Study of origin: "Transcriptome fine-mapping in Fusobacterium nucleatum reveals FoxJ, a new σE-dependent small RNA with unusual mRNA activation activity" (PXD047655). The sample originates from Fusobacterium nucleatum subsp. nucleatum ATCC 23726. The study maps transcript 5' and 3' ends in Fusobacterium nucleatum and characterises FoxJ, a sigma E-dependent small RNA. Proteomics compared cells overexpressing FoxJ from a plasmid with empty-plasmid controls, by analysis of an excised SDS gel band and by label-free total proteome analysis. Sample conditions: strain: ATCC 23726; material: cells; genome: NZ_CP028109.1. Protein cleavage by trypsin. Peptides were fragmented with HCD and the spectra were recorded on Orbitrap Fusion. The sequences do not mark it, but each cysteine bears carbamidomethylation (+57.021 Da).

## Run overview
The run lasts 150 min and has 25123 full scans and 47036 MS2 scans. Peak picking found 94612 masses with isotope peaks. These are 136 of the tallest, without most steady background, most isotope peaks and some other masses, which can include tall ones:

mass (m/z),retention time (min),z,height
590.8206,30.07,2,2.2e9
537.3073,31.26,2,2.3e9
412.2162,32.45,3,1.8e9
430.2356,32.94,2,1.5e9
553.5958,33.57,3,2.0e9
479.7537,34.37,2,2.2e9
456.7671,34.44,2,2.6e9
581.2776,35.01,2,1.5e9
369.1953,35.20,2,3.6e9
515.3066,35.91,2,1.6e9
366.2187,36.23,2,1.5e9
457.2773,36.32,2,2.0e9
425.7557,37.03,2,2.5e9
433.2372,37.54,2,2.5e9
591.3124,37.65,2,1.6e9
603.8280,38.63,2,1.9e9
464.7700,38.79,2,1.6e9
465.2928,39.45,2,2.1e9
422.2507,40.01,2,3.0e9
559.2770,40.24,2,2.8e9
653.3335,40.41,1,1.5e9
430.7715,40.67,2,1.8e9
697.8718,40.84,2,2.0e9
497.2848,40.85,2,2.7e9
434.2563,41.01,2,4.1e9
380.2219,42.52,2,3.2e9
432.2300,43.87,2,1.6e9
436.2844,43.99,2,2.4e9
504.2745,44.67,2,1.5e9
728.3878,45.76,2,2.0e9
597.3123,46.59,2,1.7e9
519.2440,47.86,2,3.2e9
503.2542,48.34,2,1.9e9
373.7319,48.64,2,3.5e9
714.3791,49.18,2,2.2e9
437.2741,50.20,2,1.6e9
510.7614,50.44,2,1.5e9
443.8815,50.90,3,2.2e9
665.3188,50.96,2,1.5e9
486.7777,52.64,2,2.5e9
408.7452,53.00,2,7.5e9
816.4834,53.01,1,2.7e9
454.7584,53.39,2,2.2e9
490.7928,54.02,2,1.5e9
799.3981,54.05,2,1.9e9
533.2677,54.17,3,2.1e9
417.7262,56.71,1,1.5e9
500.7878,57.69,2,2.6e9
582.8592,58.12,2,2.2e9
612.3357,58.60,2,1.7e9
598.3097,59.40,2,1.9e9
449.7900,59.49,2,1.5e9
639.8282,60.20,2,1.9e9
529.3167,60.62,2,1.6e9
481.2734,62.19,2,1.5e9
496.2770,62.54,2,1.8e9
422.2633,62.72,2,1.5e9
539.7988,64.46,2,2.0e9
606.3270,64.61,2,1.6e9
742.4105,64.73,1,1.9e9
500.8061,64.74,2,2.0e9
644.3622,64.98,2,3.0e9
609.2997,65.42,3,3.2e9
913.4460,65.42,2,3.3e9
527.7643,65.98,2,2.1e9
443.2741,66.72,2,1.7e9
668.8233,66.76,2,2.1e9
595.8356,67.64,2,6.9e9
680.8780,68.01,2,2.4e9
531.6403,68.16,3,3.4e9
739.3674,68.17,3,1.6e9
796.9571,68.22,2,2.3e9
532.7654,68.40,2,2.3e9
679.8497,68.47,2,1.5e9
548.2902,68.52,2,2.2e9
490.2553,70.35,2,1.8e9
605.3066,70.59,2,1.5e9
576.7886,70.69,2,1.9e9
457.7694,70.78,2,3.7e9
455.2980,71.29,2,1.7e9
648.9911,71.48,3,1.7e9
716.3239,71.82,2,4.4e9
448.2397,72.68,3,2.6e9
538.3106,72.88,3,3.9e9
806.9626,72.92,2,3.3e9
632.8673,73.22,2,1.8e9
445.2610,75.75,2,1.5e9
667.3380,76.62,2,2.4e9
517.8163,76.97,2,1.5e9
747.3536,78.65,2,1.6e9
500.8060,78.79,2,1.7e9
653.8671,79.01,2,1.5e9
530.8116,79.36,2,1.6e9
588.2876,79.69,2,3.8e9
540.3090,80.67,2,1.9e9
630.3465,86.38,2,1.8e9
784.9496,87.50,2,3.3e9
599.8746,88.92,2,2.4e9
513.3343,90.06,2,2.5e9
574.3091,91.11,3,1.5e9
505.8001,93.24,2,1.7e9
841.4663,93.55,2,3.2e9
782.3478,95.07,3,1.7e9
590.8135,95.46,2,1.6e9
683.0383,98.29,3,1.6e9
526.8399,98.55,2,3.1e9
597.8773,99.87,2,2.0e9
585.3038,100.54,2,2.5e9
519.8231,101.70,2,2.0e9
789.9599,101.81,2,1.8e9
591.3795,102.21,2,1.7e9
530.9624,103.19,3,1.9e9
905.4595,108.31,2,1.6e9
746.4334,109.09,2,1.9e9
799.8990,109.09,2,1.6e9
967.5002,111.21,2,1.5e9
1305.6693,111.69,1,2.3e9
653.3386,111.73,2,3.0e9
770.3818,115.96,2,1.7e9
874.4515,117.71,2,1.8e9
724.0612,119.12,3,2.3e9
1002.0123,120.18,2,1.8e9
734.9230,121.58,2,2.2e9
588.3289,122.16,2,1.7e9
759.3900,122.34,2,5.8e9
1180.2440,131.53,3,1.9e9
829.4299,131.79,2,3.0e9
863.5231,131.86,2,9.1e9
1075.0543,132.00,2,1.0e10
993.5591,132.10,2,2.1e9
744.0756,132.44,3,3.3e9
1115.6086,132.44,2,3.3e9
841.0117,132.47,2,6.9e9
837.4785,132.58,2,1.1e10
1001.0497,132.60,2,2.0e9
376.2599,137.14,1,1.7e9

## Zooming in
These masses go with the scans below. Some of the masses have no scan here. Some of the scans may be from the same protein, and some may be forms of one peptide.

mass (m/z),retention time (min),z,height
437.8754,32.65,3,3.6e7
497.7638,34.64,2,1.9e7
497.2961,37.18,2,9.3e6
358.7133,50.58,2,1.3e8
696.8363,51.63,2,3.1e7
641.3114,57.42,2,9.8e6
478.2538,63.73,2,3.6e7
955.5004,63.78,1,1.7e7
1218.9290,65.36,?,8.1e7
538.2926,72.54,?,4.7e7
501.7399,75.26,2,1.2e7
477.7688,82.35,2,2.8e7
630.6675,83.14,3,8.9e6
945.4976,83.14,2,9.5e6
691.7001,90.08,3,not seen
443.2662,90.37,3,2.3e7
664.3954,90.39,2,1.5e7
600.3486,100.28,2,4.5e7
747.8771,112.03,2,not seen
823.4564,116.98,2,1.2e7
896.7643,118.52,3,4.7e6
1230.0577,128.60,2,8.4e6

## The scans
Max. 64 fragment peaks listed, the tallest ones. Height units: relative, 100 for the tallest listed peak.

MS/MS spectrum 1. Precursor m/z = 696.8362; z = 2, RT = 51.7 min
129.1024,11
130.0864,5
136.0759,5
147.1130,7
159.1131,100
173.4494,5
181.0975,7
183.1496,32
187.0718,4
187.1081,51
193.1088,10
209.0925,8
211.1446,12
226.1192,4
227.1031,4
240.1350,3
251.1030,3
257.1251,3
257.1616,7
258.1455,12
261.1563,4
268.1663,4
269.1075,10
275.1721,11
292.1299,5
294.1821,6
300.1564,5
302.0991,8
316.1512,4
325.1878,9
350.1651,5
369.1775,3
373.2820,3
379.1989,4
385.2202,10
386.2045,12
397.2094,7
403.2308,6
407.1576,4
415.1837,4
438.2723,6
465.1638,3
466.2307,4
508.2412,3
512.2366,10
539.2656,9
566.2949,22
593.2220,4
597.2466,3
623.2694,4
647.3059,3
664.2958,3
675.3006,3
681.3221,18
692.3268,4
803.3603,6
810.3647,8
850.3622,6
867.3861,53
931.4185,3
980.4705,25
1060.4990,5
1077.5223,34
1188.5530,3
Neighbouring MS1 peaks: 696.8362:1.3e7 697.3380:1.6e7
Best candidate: SVEPLGEDYQQK
Match confidence: 99%
Interpreted peaks:
129.1024,11 [y1-H2O]
130.0864,5 [y1-NH3]
136.0759,5 [Imm-Y]
147.1130,7 [y1]
159.1131,100 [a2]
173.4494,5 [?]
181.0975,7 [?]
183.1496,32 [internal-PL-CO]
187.0718,4 [internal-GE]
187.1081,51 [b2]
193.1088,10 [?]
209.0925,8 [internal-EP-H2O]
211.1446,12 [internal-PL]
226.1192,4 [?]
227.1031,4 [internal-EP]
240.1350,3 [?]
251.1030,3 [?]
257.1251,3 [internal-QQ]
257.1616,7 [y2-H2O]
258.1455,12 [y2-NH3]
261.1563,4 [?]
268.1663,4 [internal-PLG]
269.1075,10 [?]
275.1721,11 [y2]
292.1299,5 [internal-YQ]
294.1821,6 [?]
300.1564,5 [internal-LGE]
302.0991,8 [internal-GED]
316.1512,4 [b3]
325.1878,9 [?]
350.1651,5 [?]
369.1775,3 [?]
373.2820,3 [?]
379.1989,4 [?]
385.2202,10 [y3-H2O]
386.2045,12 [y3-NH3]
397.2094,7 [internal-EPLG]
403.2308,6 [y3]
407.1576,4 [internal-DYQ]
415.1837,4 [internal-LGED]
438.2723,6 [?]
465.1638,3 [internal-GEDY]
466.2307,4 [?]
508.2412,3 [?]
512.2366,10 [internal-PLGED]
539.2656,9 [y9^2+]
566.2949,22 [y4]
593.2220,4 [?]
597.2466,3 [?]
623.2694,4 [?]
647.3059,3 [?]
664.2958,3 [y5-NH3]
675.3006,3 [internal-PLGEDY]
681.3221,18 [y5]
692.3268,4 [?]
803.3603,6 [?]
810.3647,8 [y6]
850.3622,6 [y7-NH3]
867.3861,53 [y7]
931.4185,3 [?]
980.4705,25 [y8]
1060.4990,5 [y9-NH3]
1077.5223,34 [y9]
1188.5530,3 [y10-H2O]

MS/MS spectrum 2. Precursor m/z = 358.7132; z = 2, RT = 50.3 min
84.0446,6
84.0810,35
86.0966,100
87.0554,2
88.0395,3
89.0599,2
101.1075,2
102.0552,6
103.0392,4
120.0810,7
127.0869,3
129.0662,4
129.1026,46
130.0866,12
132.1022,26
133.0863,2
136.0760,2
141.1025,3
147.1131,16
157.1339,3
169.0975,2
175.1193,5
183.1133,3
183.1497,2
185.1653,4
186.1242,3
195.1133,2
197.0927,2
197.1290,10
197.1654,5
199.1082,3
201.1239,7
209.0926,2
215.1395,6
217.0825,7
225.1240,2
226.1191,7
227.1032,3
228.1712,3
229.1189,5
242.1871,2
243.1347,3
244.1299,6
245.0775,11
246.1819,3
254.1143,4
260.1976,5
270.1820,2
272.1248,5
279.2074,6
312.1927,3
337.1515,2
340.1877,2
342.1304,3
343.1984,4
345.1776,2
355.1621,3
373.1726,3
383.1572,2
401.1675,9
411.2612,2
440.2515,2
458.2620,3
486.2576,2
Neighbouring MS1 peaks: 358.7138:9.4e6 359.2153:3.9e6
Best candidate: no reliable match

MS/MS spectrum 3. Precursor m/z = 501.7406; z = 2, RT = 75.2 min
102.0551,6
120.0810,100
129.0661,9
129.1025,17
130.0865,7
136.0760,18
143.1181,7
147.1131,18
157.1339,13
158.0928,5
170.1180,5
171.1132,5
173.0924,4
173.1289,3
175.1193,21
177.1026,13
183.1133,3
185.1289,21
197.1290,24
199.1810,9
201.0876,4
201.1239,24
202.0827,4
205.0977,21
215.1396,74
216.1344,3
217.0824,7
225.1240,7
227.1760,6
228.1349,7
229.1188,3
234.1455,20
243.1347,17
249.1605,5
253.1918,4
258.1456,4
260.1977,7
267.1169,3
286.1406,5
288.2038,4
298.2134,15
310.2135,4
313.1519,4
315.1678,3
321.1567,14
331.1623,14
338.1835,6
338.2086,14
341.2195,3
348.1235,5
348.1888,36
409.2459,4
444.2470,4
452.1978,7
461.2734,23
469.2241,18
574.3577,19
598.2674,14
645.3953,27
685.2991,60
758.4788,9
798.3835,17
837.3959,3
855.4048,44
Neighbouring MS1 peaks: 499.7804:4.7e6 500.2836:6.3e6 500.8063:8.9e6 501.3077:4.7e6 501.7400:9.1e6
Best candidate: FGLSEMYR
Match confidence: 99%
Interpreted peaks:
102.0551,6 [Imm-E]
120.0810,100 [Imm-F]
129.0661,9 [?]
129.1025,17 [?]
130.0865,7 [?]
136.0760,18 [Imm-Y]
143.1181,7 [?]
147.1131,18 [?]
157.1339,13 [?]
158.0928,5 [y1-NH3]
170.1180,5 [?]
171.1132,5 [?]
173.0924,4 [?]
173.1289,3 [?]
175.1193,21 [y1]
177.1026,13 [a2]
183.1133,3 [?]
185.1289,21 [?]
197.1290,24 [?]
199.1810,9 [?]
201.0876,4 [?]
201.1239,24 [?]
202.0827,4 [?]
205.0977,21 [b2]
215.1396,74 [?]
216.1344,3 [?]
217.0824,7 [?]
225.1240,7 [?]
227.1760,6 [?]
228.1349,7 [?]
229.1188,3 [?]
234.1455,20 [?]
243.1347,17 [?]
249.1605,5 [?]
253.1918,4 [?]
258.1456,4 [internal-GLS]
260.1977,7 [?]
267.1169,3 [?]
286.1406,5 [?]
288.2038,4 [?]
298.2134,15 [?]
310.2135,4 [?]
313.1519,4 [?]
315.1678,3 [?]
321.1567,14 [y2-NH3]
331.1623,14 [?]
338.1835,6 [y2]
338.2086,14 [?]
341.2195,3 [?]
348.1235,5 [internal-SEM]
348.1888,36 [?]
409.2459,4 [?]
444.2470,4 [?]
452.1978,7 [y3-NH3]
461.2734,23 [?]
469.2241,18 [y3]
574.3577,19 [?]
598.2674,14 [y4]
645.3953,27 [?]
685.2991,60 [y5]
758.4788,9 [?]
798.3835,17 [y6]
837.3959,3 [y7-H2O]
855.4048,44 [y7]
Looks chimeric with: EIIALINSK (2+), giving 147.1131 is y1, 234.1455 is y2, 243.1347 is b2, 348.1888 is y3, 461.2734 is y4, 574.3577 is y5, 645.3953 is y6, 758.4788 is y7

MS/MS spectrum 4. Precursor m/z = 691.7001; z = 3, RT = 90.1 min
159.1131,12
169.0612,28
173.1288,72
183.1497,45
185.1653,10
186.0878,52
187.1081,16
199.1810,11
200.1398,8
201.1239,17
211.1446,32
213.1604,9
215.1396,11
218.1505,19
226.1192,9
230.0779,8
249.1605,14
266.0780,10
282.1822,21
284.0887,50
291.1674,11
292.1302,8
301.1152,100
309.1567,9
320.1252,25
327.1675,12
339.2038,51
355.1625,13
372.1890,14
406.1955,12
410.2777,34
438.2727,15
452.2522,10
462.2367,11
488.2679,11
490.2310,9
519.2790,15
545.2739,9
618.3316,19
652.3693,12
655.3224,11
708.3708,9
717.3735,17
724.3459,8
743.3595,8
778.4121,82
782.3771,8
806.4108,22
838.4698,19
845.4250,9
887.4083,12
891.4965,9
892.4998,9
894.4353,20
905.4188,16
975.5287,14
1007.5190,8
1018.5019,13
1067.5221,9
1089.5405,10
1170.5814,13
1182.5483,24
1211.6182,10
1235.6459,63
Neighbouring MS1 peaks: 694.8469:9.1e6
Best candidate: GQDVPLAGVPYHSVASYIAK selected as M+1
Match confidence: 90%
Interpreted peaks:
159.1131,12 [?]
169.0612,28 [b2-NH3]
173.1288,72 [?]
183.1497,45 [?]
185.1653,10 [?]
186.0878,52 [b2]
187.1081,16 [?]
199.1810,11 [?]
200.1398,8 [y2-H2O]
201.1239,17 [y2-NH3]
211.1446,32 [?]
213.1604,9 [?]
215.1396,11 [?]
218.1505,19 [y2]
226.1192,9 [?]
230.0779,8 [?]
249.1605,14 [?]
266.0780,10 [?]
282.1822,21 [internal-PLA]
284.0887,50 [b3-NH3]
291.1674,11 [y5^2+]
292.1302,8 [?]
301.1152,100 [b3]
309.1567,9 [?]
320.1252,25 [?]
327.1675,12 [?]
339.2038,51 [internal-PLAG]
355.1625,13 [?]
372.1890,14 [?]
406.1955,12 [?]
410.2777,34 [?]
438.2727,15 [internal-PLAGV]
452.2522,10 [?]
462.2367,11 [?]
488.2679,11 [y9^2+]
490.2310,9 [?]
519.2790,15 [?]
545.2739,9 [?]
618.3316,19 [y11^2+]
652.3693,12 [y6]
655.3224,11 [internal-PYHSVA]
708.3708,9 [?]
717.3735,17 [?]
724.3459,8 [?]
743.3595,8 [?]
778.4121,82 [?]
782.3771,8 [?]
806.4108,22 [?]
838.4698,19 [y8]
845.4250,9 [?]
887.4083,12 [?]
891.4965,9 [?]
892.4998,9 [?]
894.4353,20 [?]
905.4188,16 [?]
975.5287,14 [y9]
1007.5190,8 [?]
1018.5019,13 [?]
1067.5221,9 [?]
1089.5405,10 [?]
1170.5814,13 [?]
1182.5483,24 [?]
1211.6182,10 [?]
1235.6459,63 [y11]

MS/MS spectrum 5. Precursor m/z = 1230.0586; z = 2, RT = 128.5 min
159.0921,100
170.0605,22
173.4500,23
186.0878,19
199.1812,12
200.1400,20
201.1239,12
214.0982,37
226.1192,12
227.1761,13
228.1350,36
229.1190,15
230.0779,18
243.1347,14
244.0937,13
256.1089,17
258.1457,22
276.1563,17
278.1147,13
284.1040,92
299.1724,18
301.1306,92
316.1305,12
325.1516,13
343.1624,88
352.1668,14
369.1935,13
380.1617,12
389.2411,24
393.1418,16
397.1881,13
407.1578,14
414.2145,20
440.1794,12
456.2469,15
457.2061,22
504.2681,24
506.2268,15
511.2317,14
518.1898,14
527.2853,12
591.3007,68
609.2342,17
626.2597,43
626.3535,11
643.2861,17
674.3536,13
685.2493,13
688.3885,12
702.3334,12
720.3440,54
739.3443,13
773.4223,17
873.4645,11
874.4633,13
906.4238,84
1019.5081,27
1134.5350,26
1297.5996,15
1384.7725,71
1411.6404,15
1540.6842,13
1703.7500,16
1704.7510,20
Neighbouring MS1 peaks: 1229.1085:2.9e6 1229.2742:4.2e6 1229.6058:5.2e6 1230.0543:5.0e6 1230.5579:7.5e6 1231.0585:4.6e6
Best candidate: WNLNDIYENYDIWESDLEK
Match confidence: 99%
Interpreted peaks:
159.0921,100 [Imm-W]
170.0605,22 [?]
173.4500,23 [?]
186.0878,19 [?]
199.1812,12 [?]
200.1400,20 [internal-NL-CO]
201.1239,12 [internal-DI-CO]
214.0982,37 [?]
226.1192,12 [?]
227.1761,13 [?]
228.1350,36 [internal-NL]
229.1190,15 [internal-DI]
230.0779,18 [internal-ND]
243.1347,14 [internal-LE]
244.0937,13 [internal-EN]
256.1089,17 [?]
258.1457,22 [y2-H2O]
276.1563,17 [y2]
278.1147,13 [internal-NY]
284.1040,92 [b2-NH3]
299.1724,18 [?]
301.1306,92 [b2]
316.1305,12 [internal-WE]
325.1516,13 [?]
343.1624,88 [internal-LND]
352.1668,14 [?]
369.1935,13 [?]
380.1617,12 [?]
389.2411,24 [y3]
393.1418,16 [internal-NYD]
397.1881,13 [b3-NH3]
407.1578,14 [internal-YEN]
414.2145,20 [b3]
440.1794,12 [?]
456.2469,15 [internal-LNDI]
457.2061,22 [internal-NLND]
504.2681,24 [y4]
506.2268,15 [internal-NDIY]
511.2317,14 [b4-NH3]
518.1898,14 [internal-WESD]
527.2853,12 [?]
591.3007,68 [y5]
609.2342,17 [?]
626.2597,43 [b5-NH3]
626.3535,11 [?]
643.2861,17 [b5]
674.3536,13 [?]
685.2493,13 [?]
688.3885,12 [?]
702.3334,12 [y6-H2O]
720.3440,54 [y6]
739.3443,13 [b6-NH3]
773.4223,17 [?]
873.4645,11 [?]
874.4633,13 [?]
906.4238,84 [y7]
1019.5081,27 [y8]
1134.5350,26 [y9]
1297.5996,15 [y10]
1384.7725,71 [?]
1411.6404,15 [y11]
1540.6842,13 [y12]
1703.7500,16 [y13]
1704.7510,20 [y13 isotope]

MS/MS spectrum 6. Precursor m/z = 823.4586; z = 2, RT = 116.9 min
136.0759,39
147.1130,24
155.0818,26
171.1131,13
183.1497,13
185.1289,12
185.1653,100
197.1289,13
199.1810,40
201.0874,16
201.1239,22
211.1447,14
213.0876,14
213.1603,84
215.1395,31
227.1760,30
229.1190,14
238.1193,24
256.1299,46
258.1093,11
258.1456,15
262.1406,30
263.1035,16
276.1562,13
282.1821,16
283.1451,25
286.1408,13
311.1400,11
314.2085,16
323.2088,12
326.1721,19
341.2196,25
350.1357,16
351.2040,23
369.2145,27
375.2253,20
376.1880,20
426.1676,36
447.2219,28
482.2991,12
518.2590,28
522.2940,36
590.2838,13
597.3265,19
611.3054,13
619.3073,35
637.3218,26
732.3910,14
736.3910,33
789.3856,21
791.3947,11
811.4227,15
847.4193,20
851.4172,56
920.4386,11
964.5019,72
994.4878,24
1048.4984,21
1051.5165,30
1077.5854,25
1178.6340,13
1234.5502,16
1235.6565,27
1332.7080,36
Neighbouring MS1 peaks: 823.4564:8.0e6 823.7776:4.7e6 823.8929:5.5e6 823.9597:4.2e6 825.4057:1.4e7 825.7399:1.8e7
Best candidate: VITPGTIIDVDFLDK
Match confidence: 99%
Interpreted peaks:
136.0759,39 [?]
147.1130,24 [y1]
155.0818,26 [?]
171.1131,13 [?]
183.1497,13 [?]
185.1289,12 [?]
185.1653,100 [a2]
197.1289,13 [?]
199.1810,40 [?]
201.0874,16 [?]
201.1239,22 [?]
211.1447,14 [?]
213.0876,14 [?]
213.1603,84 [b2]
215.1395,31 [?]
227.1760,30 [?]
229.1190,14 [?]
238.1193,24 [internal-TPG-H2O]
256.1299,46 [internal-TPG]
258.1093,11 [?]
258.1456,15 [?]
262.1406,30 [y2]
263.1035,16 [?]
276.1562,13 [?]
282.1821,16 [?]
283.1451,25 [?]
286.1408,13 [?]
311.1400,11 [?]
314.2085,16 [b3]
323.2088,12 [?]
326.1721,19 [?]
341.2196,25 [?]
350.1357,16 [?]
351.2040,23 [?]
369.2145,27 [internal-ITPG]
375.2253,20 [y3]
376.1880,20 [internal-DFL]
426.1676,36 [?]
447.2219,28 [?]
482.2991,12 [internal-PGTII]
518.2590,28 [?]
522.2940,36 [y4]
590.2838,13 [?]
597.3265,19 [internal-PGTIID]
611.3054,13 [?]
619.3073,35 [y5-H2O]
637.3218,26 [y5]
732.3910,14 [?]
736.3910,33 [y6]
789.3856,21 [?]
791.3947,11 [?]
811.4227,15 [?]
847.4193,20 [?]
851.4172,56 [y7]
920.4386,11 [?]
964.5019,72 [y8]
994.4878,24 [?]
1048.4984,21 [?]
1051.5165,30 [?]
1077.5854,25 [y9]
1178.6340,13 [y10]
1234.5502,16 [?]
1235.6565,27 [y11]
1332.7080,36 [y12]
Looks chimeric with: IAKEEGYEQIAELFDITAGNEK (3+), giving 185.1289 is b2, 276.1562 is y2, 447.2219 is y4, 518.2590 is y5, 732.3910 is y7, 791.3947 is b7, 847.4193 is y8, 920.4386 is b8, 994.4878 is y9, 1048.4984 is b9

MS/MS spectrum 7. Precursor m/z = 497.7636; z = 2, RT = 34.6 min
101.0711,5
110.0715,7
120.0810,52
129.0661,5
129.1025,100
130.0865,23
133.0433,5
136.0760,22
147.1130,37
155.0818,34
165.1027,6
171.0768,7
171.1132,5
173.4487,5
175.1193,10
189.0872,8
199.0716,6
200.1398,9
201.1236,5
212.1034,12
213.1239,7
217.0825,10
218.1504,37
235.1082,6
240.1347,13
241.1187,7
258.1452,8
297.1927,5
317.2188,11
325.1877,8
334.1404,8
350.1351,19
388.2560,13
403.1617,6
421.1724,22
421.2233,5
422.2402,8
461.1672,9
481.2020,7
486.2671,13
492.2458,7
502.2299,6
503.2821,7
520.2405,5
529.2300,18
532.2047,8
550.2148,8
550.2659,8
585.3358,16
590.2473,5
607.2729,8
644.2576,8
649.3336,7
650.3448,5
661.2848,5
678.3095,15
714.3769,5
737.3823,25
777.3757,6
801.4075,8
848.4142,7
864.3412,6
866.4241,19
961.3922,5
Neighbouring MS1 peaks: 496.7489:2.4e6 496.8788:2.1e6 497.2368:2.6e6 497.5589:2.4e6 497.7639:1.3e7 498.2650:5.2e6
Best candidate: KESFDAVAK
Match confidence: 99%
Interpreted peaks:
101.0711,5 [?]
110.0715,7 [?]
120.0810,52 [Imm-F]
129.0661,5 [?]
129.1025,100 [y1-H2O]
130.0865,23 [y1-NH3]
133.0433,5 [?]
136.0760,22 [?]
147.1130,37 [y1]
155.0818,34 [?]
165.1027,6 [?]
171.0768,7 [?]
171.1132,5 [?]
173.4487,5 [?]
175.1193,10 [?]
189.0872,8 [?]
199.0716,6 [?]
200.1398,9 [y2-H2O]
201.1236,5 [y2-NH3]
212.1034,12 [?]
213.1239,7 [?]
217.0825,10 [?]
218.1504,37 [y2]
235.1082,6 [?]
240.1347,13 [b2-H2O]
241.1187,7 [b2-NH3]
258.1452,8 [b2]
297.1927,5 [?]
317.2188,11 [y3]
325.1877,8 [?]
334.1404,8 [internal-FDA]
350.1351,19 [internal-SFD]
388.2560,13 [y4]
403.1617,6 [?]
421.1724,22 [internal-SFDA]
421.2233,5 [?]
422.2402,8 [?]
461.1672,9 [?]
481.2020,7 [?]
486.2671,13 [?]
492.2458,7 [b4]
502.2299,6 [?]
503.2821,7 [y5]
520.2405,5 [?]
529.2300,18 [?]
532.2047,8 [?]
550.2148,8 [?]
550.2659,8 [?]
585.3358,16 [?]
590.2473,5 [b5-NH3]
607.2729,8 [b5]
644.2576,8 [?]
649.3336,7 [?]
650.3448,5 [y6]
661.2848,5 [b6-NH3]
678.3095,15 [b6]
714.3769,5 [?]
737.3823,25 [y7]
777.3757,6 [b7]
801.4075,8 [?]
848.4142,7 [b8]
864.3412,6 [?]
866.4241,19 [y8]
961.3922,5 [?]

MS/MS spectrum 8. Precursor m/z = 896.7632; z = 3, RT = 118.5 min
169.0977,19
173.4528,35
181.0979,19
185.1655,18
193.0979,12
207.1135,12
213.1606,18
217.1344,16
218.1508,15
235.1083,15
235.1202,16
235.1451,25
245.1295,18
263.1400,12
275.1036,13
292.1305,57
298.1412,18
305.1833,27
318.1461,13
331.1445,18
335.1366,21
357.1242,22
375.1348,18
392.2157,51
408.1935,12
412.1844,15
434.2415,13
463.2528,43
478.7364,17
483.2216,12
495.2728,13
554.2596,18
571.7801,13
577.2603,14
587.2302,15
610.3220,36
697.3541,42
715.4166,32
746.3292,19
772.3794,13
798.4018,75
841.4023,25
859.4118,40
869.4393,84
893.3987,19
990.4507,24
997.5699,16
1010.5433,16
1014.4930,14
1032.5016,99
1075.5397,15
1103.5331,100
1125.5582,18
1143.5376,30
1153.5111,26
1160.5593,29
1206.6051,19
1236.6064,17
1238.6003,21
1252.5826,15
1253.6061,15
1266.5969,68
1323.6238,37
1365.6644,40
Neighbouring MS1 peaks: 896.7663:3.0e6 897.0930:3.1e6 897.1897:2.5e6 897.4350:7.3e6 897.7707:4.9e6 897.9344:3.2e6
Best candidate: IPHFYNSPFYVYQYATSFASSAK
Match confidence: 99%
Interpreted peaks:
169.0977,19 [?]
173.4528,35 [?]
181.0979,19 [?]
185.1655,18 [?]
193.0979,12 [?]
207.1135,12 [internal-YA-CO]
213.1606,18 [?]
217.1344,16 [internal-PF-CO]
218.1508,15 [y2]
235.1083,15 [internal-YA]
235.1202,16 [internal-PH]
235.1451,25 [internal-YV-CO]
245.1295,18 [internal-PF]
263.1400,12 [internal-YV]
275.1036,13 [?]
292.1305,57 [internal-YQ]
298.1412,18 [?]
305.1833,27 [y3]
318.1461,13 [?]
331.1445,18 [?]
335.1366,21 [?]
357.1242,22 [?]
375.1348,18 [?]
392.2157,51 [y4]
408.1935,12 [internal-PFY]
412.1844,15 [?]
434.2415,13 [?]
463.2528,43 [y5]
478.7364,17 [b8^2+]
483.2216,12 [?]
495.2728,13 [b4]
554.2596,18 [internal-YVYQ]
571.7801,13 [y11-H2O^2+]
577.2603,14 [?]
587.2302,15 [?]
610.3220,36 [y6]
697.3541,42 [y7]
715.4166,32 [?]
746.3292,19 [internal-PHFYNS]
772.3794,13 [b6]
798.4018,75 [y8]
841.4023,25 [b7-H2O]
859.4118,40 [b7]
869.4393,84 [y9]
893.3987,19 [?]
990.4507,24 [?]
997.5699,16 [?]
1010.5433,16 [?]
1014.4930,14 [y10-H2O]
1032.5016,99 [y10]
1075.5397,15 [a9]
1103.5331,100 [b9]
1125.5582,18 [?]
1143.5376,30 [y11-NH3]
1153.5111,26 [?]
1160.5593,29 [y11]
1206.6051,19 [?]
1236.6064,17 [?]
1238.6003,21 [a10]
1252.5826,15 [?]
1253.6061,15 [?]
1266.5969,68 [b10]
1323.6238,37 [y12]
1365.6644,40 [b11]

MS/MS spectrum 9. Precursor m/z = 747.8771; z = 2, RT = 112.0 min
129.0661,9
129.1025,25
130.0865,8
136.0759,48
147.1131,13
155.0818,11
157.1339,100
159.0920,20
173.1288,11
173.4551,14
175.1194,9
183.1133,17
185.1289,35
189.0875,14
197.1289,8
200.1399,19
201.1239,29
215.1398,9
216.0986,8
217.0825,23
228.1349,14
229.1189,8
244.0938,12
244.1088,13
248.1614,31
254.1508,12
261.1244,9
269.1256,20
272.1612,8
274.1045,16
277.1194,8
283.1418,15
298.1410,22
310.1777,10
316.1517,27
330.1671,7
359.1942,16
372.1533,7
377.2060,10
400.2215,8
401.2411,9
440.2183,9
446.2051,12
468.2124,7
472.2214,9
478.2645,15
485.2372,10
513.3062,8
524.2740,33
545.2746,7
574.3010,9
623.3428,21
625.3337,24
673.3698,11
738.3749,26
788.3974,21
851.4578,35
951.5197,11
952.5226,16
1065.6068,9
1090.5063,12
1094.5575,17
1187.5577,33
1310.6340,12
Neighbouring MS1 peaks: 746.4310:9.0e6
Best candidate: AISEGWLDVFETK
Match confidence: 99%
Interpreted peaks:
129.0661,9 [?]
129.1025,25 [y1-H2O]
130.0865,8 [y1-NH3]
136.0759,48 [?]
147.1131,13 [y1]
155.0818,11 [?]
157.1339,100 [a2]
159.0920,20 [Imm-W]
173.1288,11 [?]
173.4551,14 [?]
175.1194,9 [?]
183.1133,17 [?]
185.1289,35 [b2]
189.0875,14 [?]
197.1289,8 [?]
200.1399,19 [?]
201.1239,29 [?]
215.1398,9 [?]
216.0986,8 [?]
217.0825,23 [?]
228.1349,14 [?]
229.1189,8 [?]
244.0938,12 [?]
244.1088,13 [?]
248.1614,31 [y2]
254.1508,12 [b3-H2O]
261.1244,9 [?]
269.1256,20 [?]
272.1612,8 [b3]
274.1045,16 [internal-SEG]
277.1194,8 [?]
283.1418,15 [?]
298.1410,22 [?]
310.1777,10 [?]
316.1517,27 [?]
330.1671,7 [internal-ISE]
359.1942,16 [y3-H2O]
372.1533,7 [?]
377.2060,10 [y3]
400.2215,8 [?]
401.2411,9 [?]
440.2183,9 [b5-H2O]
446.2051,12 [?]
468.2124,7 [?]
472.2214,9 [internal-GWLD]
478.2645,15 [?]
485.2372,10 [?]
513.3062,8 [?]
524.2740,33 [y4]
545.2746,7 [?]
574.3010,9 [?]
623.3428,21 [y5]
625.3337,24 [?]
673.3698,11 [?]
738.3749,26 [y6]
788.3974,21 [?]
851.4578,35 [y7]
951.5197,11 [?]
952.5226,16 [?]
1065.6068,9 [?]
1090.5063,12 [?]
1094.5575,17 [y9]
1187.5577,33 [?]
1310.6340,12 [y11]

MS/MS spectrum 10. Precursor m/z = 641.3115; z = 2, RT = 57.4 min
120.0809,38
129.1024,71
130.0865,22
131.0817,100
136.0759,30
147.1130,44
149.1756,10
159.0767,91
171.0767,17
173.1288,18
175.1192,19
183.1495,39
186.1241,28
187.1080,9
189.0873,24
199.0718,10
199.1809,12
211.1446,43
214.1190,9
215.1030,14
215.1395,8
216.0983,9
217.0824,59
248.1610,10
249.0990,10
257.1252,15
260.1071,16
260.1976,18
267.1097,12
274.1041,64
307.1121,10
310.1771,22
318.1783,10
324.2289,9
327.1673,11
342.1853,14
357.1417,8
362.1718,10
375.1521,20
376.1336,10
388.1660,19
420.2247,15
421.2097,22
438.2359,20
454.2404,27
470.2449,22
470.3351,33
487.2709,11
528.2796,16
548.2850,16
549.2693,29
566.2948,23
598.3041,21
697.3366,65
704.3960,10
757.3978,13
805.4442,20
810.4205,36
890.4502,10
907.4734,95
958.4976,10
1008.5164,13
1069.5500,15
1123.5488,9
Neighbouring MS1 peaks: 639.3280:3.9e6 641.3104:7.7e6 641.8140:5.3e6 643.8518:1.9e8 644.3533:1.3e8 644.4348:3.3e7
Best candidate: SADTPLMQQYK
Match confidence: 99%
Interpreted peaks:
120.0809,38 [?]
129.1024,71 [y1-H2O]
130.0865,22 [y1-NH3]
131.0817,100 [a2]
136.0759,30 [Imm-Y]
147.1130,44 [y1]
149.1756,10 [?]
159.0767,91 [b2]
171.0767,17 [?]
173.1288,18 [?]
175.1192,19 [?]
183.1495,39 [internal-PL-CO]
186.1241,28 [?]
187.1080,9 [?]
189.0873,24 [internal-DT-CO]
199.0718,10 [internal-DT-H2O]
199.1809,12 [?]
211.1446,43 [internal-PL]
214.1190,9 [?]
215.1030,14 [?]
215.1395,8 [?]
216.0983,9 [?]
217.0824,59 [internal-DT]
248.1610,10 [?]
249.0990,10 [?]
257.1252,15 [internal-QQ]
260.1071,16 [internal-MQ]
260.1976,18 [?]
267.1097,12 [?]
274.1041,64 [b3]
307.1121,10 [?]
310.1771,22 [y2]
318.1783,10 [?]
324.2289,9 [?]
327.1673,11 [?]
342.1853,14 [internal-PLM]
357.1417,8 [b4-H2O]
362.1718,10 [?]
375.1521,20 [b4]
376.1336,10 [?]
388.1660,19 [internal-MQQ]
420.2247,15 [y3-H2O]
421.2097,22 [y3-NH3]
438.2359,20 [y3]
454.2404,27 [y7^2+]
470.2449,22 [internal-PLMQ]
470.3351,33 [?]
487.2709,11 [?]
528.2796,16 [?]
548.2850,16 [y4-H2O]
549.2693,29 [y4-NH3]
566.2948,23 [y4]
598.3041,21 [internal-PLMQQ]
697.3366,65 [y5]
704.3960,10 [?]
757.3978,13 [?]
805.4442,20 [?]
810.4205,36 [y6]
890.4502,10 [y7-NH3]
907.4734,95 [y7]
958.4976,10 [?]
1008.5164,13 [y8]
1069.5500,15 [?]
1123.5488,9 [y9]

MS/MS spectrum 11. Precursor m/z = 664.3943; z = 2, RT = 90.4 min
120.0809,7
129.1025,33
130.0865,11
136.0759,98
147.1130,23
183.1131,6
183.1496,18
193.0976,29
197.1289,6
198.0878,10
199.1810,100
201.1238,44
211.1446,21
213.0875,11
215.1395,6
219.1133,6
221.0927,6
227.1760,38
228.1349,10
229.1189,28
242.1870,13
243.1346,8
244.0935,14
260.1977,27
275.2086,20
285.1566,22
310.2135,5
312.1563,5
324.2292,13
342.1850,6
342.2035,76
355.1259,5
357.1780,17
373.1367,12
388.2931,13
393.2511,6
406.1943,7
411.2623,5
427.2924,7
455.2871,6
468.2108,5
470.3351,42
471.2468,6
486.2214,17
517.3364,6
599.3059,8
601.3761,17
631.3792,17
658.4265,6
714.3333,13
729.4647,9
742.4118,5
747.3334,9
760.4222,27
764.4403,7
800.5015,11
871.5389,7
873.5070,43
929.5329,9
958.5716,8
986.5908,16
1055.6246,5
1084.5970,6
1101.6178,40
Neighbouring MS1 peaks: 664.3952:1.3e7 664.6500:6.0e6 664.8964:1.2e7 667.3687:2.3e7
Best candidate: LLDILENELKK
Match confidence: 99%
Interpreted peaks:
120.0809,7 [?]
129.1025,33 [y1-H2O]
130.0865,11 [y1-NH3]
136.0759,98 [?]
147.1130,23 [y1]
183.1131,6 [?]
183.1496,18 [?]
193.0976,29 [?]
197.1289,6 [?]
198.0878,10 [?]
199.1810,100 [a2]
201.1238,44 [?]
211.1446,21 [?]
213.0875,11 [?]
215.1395,6 [?]
219.1133,6 [?]
221.0927,6 [?]
227.1760,38 [b2]
228.1349,10 [?]
229.1189,28 [?]
242.1870,13 [?]
243.1346,8 [?]
244.0935,14 [?]
260.1977,27 [?]
275.2086,20 [y2]
285.1566,22 [?]
310.2135,5 [?]
312.1563,5 [?]
324.2292,13 [?]
342.1850,6 [?]
342.2035,76 [b3]
355.1259,5 [internal-ENE-H2O]
357.1780,17 [internal-LEN]
373.1367,12 [internal-ENE]
388.2931,13 [y3]
393.2511,6 [?]
406.1943,7 [?]
411.2623,5 [?]
427.2924,7 [a4]
455.2871,6 [b4]
468.2108,5 [?]
470.3351,42 [?]
471.2468,6 [internal-DILE]
486.2214,17 [internal-LENE]
517.3364,6 [y4]
599.3059,8 [?]
601.3761,17 [?]
631.3792,17 [y5]
658.4265,6 [?]
714.3333,13 [?]
729.4647,9 [?]
742.4118,5 [y6-H2O]
747.3334,9 [?]
760.4222,27 [y6]
764.4403,7 [?]
800.5015,11 [?]
871.5389,7 [?]
873.5070,43 [y7]
929.5329,9 [?]
958.5716,8 [?]
986.5908,16 [y8]
1055.6246,5 [?]
1084.5970,6 [y9-NH3]
1101.6178,40 [y9]
Looks chimeric with: VSSPSAAASLILGR (2+), giving 658.4265 is y6, 729.4647 is y7, 800.5015 is y8, 871.5389 is y9, 958.5716 is y10, 1055.6246 is y11

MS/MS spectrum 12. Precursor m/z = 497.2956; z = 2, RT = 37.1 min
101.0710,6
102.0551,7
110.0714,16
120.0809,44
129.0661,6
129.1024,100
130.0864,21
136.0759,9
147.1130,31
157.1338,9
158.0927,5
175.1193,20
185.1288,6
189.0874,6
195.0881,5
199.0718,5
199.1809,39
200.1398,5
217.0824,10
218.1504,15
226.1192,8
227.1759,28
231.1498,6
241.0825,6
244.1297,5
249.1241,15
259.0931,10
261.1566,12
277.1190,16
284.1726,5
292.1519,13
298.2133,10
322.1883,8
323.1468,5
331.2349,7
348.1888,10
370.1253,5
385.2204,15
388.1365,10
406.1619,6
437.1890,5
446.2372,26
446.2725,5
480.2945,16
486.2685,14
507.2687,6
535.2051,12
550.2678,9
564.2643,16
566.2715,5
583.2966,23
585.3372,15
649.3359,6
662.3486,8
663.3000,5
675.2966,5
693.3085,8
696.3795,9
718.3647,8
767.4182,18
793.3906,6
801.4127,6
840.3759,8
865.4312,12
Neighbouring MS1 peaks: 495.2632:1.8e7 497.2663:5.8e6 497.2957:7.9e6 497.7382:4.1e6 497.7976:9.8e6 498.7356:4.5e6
Best candidate: no peptide assigned

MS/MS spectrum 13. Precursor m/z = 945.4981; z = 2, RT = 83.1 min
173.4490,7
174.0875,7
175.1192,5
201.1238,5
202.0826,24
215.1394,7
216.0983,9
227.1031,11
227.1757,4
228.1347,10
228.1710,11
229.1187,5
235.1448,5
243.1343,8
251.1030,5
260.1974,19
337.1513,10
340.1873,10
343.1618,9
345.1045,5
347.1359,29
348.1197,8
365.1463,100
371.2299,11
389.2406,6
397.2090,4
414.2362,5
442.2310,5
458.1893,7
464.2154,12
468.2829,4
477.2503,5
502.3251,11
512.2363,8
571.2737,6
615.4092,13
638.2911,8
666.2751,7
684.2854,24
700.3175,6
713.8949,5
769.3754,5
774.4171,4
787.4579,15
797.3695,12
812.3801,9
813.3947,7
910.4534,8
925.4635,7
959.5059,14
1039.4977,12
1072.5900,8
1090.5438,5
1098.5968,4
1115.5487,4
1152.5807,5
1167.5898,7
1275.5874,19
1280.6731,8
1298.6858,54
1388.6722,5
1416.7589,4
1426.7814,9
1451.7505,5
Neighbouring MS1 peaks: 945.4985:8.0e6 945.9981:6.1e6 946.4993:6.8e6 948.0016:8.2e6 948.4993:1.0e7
Best candidate: NSYVKPEIGDGDILEIK
Match confidence: 99%
Interpreted peaks:
173.4490,7 [?]
174.0875,7 [a2]
175.1192,5 [?]
201.1238,5 [internal-DI-CO]
202.0826,24 [b2]
215.1394,7 [internal-EI-CO]
216.0983,9 [?]
227.1031,11 [internal-PE]
227.1757,4 [internal-IL]
228.1347,10 [?]
228.1710,11 [internal-VK]
229.1187,5 [internal-DI]
235.1448,5 [?]
243.1343,8 [internal-EI]
251.1030,5 [internal-SY]
260.1974,19 [y2]
337.1513,10 [a3]
340.1873,10 [internal-PEI]
343.1618,9 [internal-IGDG]
345.1045,5 [internal-GDGD]
347.1359,29 [b3-H2O]
348.1197,8 [b3-NH3]
365.1463,100 [b3]
371.2299,11 [y3-H2O]
389.2406,6 [y3]
397.2090,4 [internal-PEIG]
414.2362,5 [?]
442.2310,5 [?]
458.1893,7 [?]
464.2154,12 [b4]
468.2829,4 [internal-KPEI]
477.2503,5 [?]
502.3251,11 [y4]
512.2363,8 [internal-PEIGD]
571.2737,6 [?]
615.4092,13 [y5]
638.2911,8 [b12^2+]
666.2751,7 [?]
684.2854,24 [?]
700.3175,6 [?]
713.8949,5 [y13^2+]
769.3754,5 [?]
774.4171,4 [?]
787.4579,15 [y7]
797.3695,12 [?]
812.3801,9 [?]
813.3947,7 [?]
910.4534,8 [?]
925.4635,7 [?]
959.5059,14 [y9]
1039.4977,12 [?]
1072.5900,8 [y10]
1090.5438,5 [?]
1098.5968,4 [?]
1115.5487,4 [?]
1152.5807,5 [?]
1167.5898,7 [?]
1275.5874,19 [b12]
1280.6731,8 [y12-H2O]
1298.6858,54 [y12]
1388.6722,5 [b13]
1416.7589,4 [?]
1426.7814,9 [y13]
1451.7505,5 [?]

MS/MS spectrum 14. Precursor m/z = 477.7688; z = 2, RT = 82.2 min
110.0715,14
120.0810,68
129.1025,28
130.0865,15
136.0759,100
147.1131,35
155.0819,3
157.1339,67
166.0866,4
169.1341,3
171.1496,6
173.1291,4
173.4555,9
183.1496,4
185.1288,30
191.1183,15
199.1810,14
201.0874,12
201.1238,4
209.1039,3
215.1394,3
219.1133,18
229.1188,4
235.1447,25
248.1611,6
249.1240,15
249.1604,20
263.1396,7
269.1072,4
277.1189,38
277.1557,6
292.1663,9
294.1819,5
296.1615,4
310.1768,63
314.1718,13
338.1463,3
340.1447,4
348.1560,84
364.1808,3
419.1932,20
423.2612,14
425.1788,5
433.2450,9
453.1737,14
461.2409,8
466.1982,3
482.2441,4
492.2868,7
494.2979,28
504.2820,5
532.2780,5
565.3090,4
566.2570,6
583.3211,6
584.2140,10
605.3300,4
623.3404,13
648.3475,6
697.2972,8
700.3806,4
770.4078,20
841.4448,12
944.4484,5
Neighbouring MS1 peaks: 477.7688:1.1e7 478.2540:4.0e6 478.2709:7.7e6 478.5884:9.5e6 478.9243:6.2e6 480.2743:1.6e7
Best candidate: LAFEALYK
Match confidence: 99%
Interpreted peaks:
110.0715,14 [?]
120.0810,68 [Imm-F]
129.1025,28 [y1-H2O]
130.0865,15 [y1-NH3]
136.0759,100 [Imm-Y]
147.1131,35 [y1]
155.0819,3 [?]
157.1339,67 [a2]
166.0866,4 [?]
169.1341,3 [?]
171.1496,6 [?]
173.1291,4 [?]
173.4555,9 [?]
183.1496,4 [?]
185.1288,30 [b2]
191.1183,15 [internal-AF-CO]
199.1810,14 [?]
201.0874,12 [internal-EA]
201.1238,4 [?]
209.1039,3 [?]
215.1394,3 [?]
219.1133,18 [internal-AF]
229.1188,4 [?]
235.1447,25 [?]
248.1611,6 [?]
249.1240,15 [internal-FE-CO]
249.1604,20 [internal-LY-CO]
263.1396,7 [?]
269.1072,4 [?]
277.1189,38 [internal-FE]
277.1557,6 [internal-LY]
292.1663,9 [y2-H2O]
294.1819,5 [?]
296.1615,4 [internal-EAL-H2O]
310.1768,63 [y2]
314.1718,13 [internal-EAL]
338.1463,3 [?]
340.1447,4 [?]
348.1560,84 [internal-AFE]
364.1808,3 [?]
419.1932,20 [internal-AFEA]
423.2612,14 [y3]
425.1788,5 [?]
433.2450,9 [a4]
453.1737,14 [?]
461.2409,8 [b4]
466.1982,3 [?]
482.2441,4 [?]
492.2868,7 [?]
494.2979,28 [y4]
504.2820,5 [a5]
532.2780,5 [b5]
565.3090,4 [?]
566.2570,6 [?]
583.3211,6 [?]
584.2140,10 [?]
605.3300,4 [y5-H2O]
623.3404,13 [y5]
648.3475,6 [?]
697.2972,8 [?]
700.3806,4 [?]
770.4078,20 [y6]
841.4448,12 [y7]
944.4484,5 [?]

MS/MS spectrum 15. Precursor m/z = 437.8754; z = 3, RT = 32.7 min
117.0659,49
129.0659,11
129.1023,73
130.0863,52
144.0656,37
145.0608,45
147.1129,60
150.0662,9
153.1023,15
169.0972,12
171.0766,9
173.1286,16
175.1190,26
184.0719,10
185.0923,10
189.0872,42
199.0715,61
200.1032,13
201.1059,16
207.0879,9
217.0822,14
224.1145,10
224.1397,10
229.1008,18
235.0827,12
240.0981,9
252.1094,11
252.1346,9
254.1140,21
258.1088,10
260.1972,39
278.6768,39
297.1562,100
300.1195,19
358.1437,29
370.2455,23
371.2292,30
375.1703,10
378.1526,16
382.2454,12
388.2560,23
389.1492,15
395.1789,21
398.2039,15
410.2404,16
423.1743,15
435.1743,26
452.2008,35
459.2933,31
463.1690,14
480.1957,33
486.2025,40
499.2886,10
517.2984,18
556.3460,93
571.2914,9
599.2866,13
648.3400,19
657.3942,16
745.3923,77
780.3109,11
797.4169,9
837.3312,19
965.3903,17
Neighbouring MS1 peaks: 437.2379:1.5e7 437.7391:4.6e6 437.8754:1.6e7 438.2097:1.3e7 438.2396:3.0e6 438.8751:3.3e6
Best candidate: SGGNNHPMEQLK
Match confidence: 99%
Interpreted peaks:
117.0659,49 [a2]
129.0659,11 [?]
129.1023,73 [y1-H2O]
130.0863,52 [y1-NH3]
144.0656,37 [?]
145.0608,45 [b2]
147.1129,60 [y1]
150.0662,9 [?]
153.1023,15 [?]
169.0972,12 [?]
171.0766,9 [?]
173.1286,16 [?]
175.1190,26 [?]
184.0719,10 [b3-H2O]
185.0923,10 [?]
189.0872,42 [?]
199.0715,61 [?]
200.1032,13 [?]
201.1059,16 [?]
207.0879,9 [?]
217.0822,14 [?]
224.1145,10 [?]
224.1397,10 [?]
229.1008,18 [?]
235.0827,12 [?]
240.0981,9 [?]
252.1094,11 [?]
252.1346,9 [?]
254.1140,21 [?]
258.1088,10 [?]
260.1972,39 [y2]
278.6768,39 [?]
297.1562,100 [?]
300.1195,19 [?]
358.1437,29 [internal-PME]
370.2455,23 [y3-H2O]
371.2292,30 [y3-NH3]
375.1703,10 [?]
378.1526,16 [?]
382.2454,12 [?]
388.2560,23 [y3]
389.1492,15 [internal-MEQ]
395.1789,21 [?]
398.2039,15 [?]
410.2404,16 [?]
423.1743,15 [internal-GNNH]
435.1743,26 [?]
452.2008,35 [?]
459.2933,31 [?]
463.1690,14 [?]
480.1957,33 [?]
486.2025,40 [internal-PMEQ]
499.2886,10 [y4-H2O]
517.2984,18 [y4]
556.3460,93 [?]
571.2914,9 [?]
599.2866,13 [internal-PMEQL]
648.3400,19 [y5]
657.3942,16 [?]
745.3923,77 [y6]
780.3109,11 [?]
797.4169,9 [?]
837.3312,19 [?]
965.3903,17 [?]

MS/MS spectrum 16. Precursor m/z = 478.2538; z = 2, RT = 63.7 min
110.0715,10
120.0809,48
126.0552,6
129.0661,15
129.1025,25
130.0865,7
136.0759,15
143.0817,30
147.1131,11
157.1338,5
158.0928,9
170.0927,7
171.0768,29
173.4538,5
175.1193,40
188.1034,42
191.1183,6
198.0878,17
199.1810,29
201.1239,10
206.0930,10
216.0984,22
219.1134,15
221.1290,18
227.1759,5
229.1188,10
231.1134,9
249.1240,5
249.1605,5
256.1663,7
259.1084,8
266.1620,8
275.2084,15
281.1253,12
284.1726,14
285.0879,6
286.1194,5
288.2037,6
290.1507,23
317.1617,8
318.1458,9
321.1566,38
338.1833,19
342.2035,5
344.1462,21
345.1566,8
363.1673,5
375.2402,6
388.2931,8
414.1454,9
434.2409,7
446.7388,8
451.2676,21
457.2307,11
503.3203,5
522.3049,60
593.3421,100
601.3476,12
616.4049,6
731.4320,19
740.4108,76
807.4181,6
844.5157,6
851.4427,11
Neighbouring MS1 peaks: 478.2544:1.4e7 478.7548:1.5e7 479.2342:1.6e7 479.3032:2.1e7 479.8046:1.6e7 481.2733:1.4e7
Best candidate: NTFAAIYR
Match confidence: 99%
Interpreted peaks:
110.0715,10 [?]
120.0809,48 [Imm-F]
126.0552,6 [?]
129.0661,15 [?]
129.1025,25 [?]
130.0865,7 [?]
136.0759,15 [Imm-Y]
143.0817,30 [internal-AA]
147.1131,11 [?]
157.1338,5 [?]
158.0928,9 [y1-NH3]
170.0927,7 [?]
171.0768,29 [?]
173.4538,5 [?]
175.1193,40 [y1]
188.1034,42 [a2]
191.1183,6 [internal-FA-CO]
198.0878,17 [b2-H2O]
199.1810,29 [?]
201.1239,10 [?]
206.0930,10 [?]
216.0984,22 [b2]
219.1134,15 [internal-FA]
221.1290,18 [internal-TF-CO]
227.1759,5 [?]
229.1188,10 [?]
231.1134,9 [internal-TF-H2O]
249.1240,5 [internal-TF]
249.1605,5 [?]
256.1663,7 [internal-AAI]
259.1084,8 [?]
266.1620,8 [?]
275.2084,15 [?]
281.1253,12 [?]
284.1726,14 [?]
285.0879,6 [?]
286.1194,5 [?]
288.2037,6 [?]
290.1507,23 [internal-FAA]
317.1617,8 [?]
318.1458,9 [?]
321.1566,38 [y2-NH3]
338.1833,19 [y2]
342.2035,5 [?]
344.1462,21 [?]
345.1566,8 [b3-H2O]
363.1673,5 [b3]
375.2402,6 [?]
388.2931,8 [?]
414.1454,9 [?]
434.2409,7 [y3-NH3]
446.7388,8 [?]
451.2676,21 [y3]
457.2307,11 [?]
503.3203,5 [?]
522.3049,60 [y4]
593.3421,100 [y5]
601.3476,12 [?]
616.4049,6 [?]
731.4320,19 [?]
740.4108,76 [y6]
807.4181,6 [?]
844.5157,6 [?]
851.4427,11 [?]

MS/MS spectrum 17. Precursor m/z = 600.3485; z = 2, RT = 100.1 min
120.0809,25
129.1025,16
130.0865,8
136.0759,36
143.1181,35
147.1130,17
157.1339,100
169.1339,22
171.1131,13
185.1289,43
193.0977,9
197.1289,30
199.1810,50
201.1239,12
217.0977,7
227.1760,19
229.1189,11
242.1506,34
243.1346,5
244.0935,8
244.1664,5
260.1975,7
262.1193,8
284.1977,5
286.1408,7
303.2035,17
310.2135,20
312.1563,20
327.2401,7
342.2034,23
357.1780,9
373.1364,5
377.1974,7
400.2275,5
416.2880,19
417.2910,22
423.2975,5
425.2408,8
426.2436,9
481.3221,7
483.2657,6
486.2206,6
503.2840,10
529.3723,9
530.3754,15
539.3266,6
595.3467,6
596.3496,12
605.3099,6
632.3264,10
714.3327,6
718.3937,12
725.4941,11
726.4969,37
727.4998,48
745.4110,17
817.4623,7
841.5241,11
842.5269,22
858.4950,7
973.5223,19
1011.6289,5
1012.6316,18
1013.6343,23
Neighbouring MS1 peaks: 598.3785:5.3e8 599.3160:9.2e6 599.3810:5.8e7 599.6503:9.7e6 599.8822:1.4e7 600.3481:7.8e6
Against scan 11, the neutral mass is about 128.09 Da lighter. Recurring here: scan 11's b2, b3 and y1. Shifted by that mass: that scan's y3 to 260.1975 (y2 here), y5 to 503.2840 (y4 here), y6 to 632.3264 (y5 here), y7 to 745.4110 (y6 here), y8 to 858.4950 (y7 here).
Best candidate: LLDILENELK
Match confidence: 99%
Interpreted peaks:
120.0809,25 [?]
129.1025,16 [y1-H2O]
130.0865,8 [y1-NH3]
136.0759,36 [?]
143.1181,35 [?]
147.1130,17 [y1]
157.1339,100 [?]
169.1339,22 [?]
171.1131,13 [?]
185.1289,43 [?]
193.0977,9 [?]
197.1289,30 [?]
199.1810,50 [a2]
201.1239,12 [?]
217.0977,7 [?]
227.1760,19 [b2]
229.1189,11 [?]
242.1506,34 [?]
243.1346,5 [?]
244.0935,8 [?]
244.1664,5 [?]
260.1975,7 [y2]
262.1193,8 [?]
284.1977,5 [?]
286.1408,7 [?]
303.2035,17 [?]
310.2135,20 [?]
312.1563,20 [?]
327.2401,7 [?]
342.2034,23 [b3]
357.1780,9 [?]
373.1364,5 [?]
377.1974,7 [?]
400.2275,5 [?]
416.2880,19 [?]
417.2910,22 [?]
423.2975,5 [?]
425.2408,8 [?]
426.2436,9 [?]
481.3221,7 [?]
483.2657,6 [?]
486.2206,6 [?]
503.2840,10 [y4]
529.3723,9 [?]
530.3754,15 [?]
539.3266,6 [?]
595.3467,6 [?]
596.3496,12 [?]
605.3099,6 [?]
632.3264,10 [y5]
714.3327,6 [?]
718.3937,12 [?]
725.4941,11 [?]
726.4969,37 [?]
727.4998,48 [?]
745.4110,17 [y6]
817.4623,7 [?]
841.5241,11 [?]
842.5269,22 [?]
858.4950,7 [y7]
973.5223,19 [y8]
1011.6289,5 [?]
1012.6316,18 [?]
1013.6343,23 [?]

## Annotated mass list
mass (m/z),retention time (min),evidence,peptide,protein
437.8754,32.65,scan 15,SGGNNHPMEQLK,pepF
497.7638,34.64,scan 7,KESFDAVAK,pepF
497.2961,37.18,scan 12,unknown,-
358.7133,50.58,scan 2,unknown,-
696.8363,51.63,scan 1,SVEPLGEDYQQK,pepF
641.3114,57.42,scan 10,SADTPLMQQYK,mutS
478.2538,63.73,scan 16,NTFAAIYR,pepF
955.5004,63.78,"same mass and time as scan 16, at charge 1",NTFAAIYR,pepF
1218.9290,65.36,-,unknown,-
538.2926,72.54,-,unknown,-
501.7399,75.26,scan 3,FGLSEMYR,pepF
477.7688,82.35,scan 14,LAFEALYK,pepF
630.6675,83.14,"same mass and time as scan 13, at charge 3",NSYVKPEIGDGDILEIK,mutS
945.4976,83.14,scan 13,NSYVKPEIGDGDILEIK,mutS
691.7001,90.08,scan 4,GQDVPLAGVPYHSVASYIAK selected as M+1,mutS
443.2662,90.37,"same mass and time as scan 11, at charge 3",LLDILENELKK,pepF
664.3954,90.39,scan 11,LLDILENELKK,pepF
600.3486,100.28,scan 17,LLDILENELK,pepF
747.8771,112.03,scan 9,AISEGWLDVFETK,pepF
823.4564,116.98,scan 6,VITPGTIIDVDFLDK,mutS
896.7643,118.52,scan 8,IPHFYNSPFYVYQYATSFASSAK,pepF
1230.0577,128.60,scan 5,WNLNDIYENYDIWESDLEK,pepF

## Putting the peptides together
- Scans 1, 3, 5, 7, 8, 9, 11, 14, 15, 16 and 17: 11 peptides of Oligopeptidase F (pepF, D5REC7). These scans cover residues 13-31, 135-142, 213-220, 227-234, 325-336, 340-352, 510-532, 553-564, 573-581 and 586-596 of its 600 residues.
- Scans 4, 6, 10 and 13: 4 peptides of DNA mismatch repair protein MutS (mutS, Q8RFK2). These scans cover residues 21-31, 76-95, 126-140 and 588-604 of its 896 residues.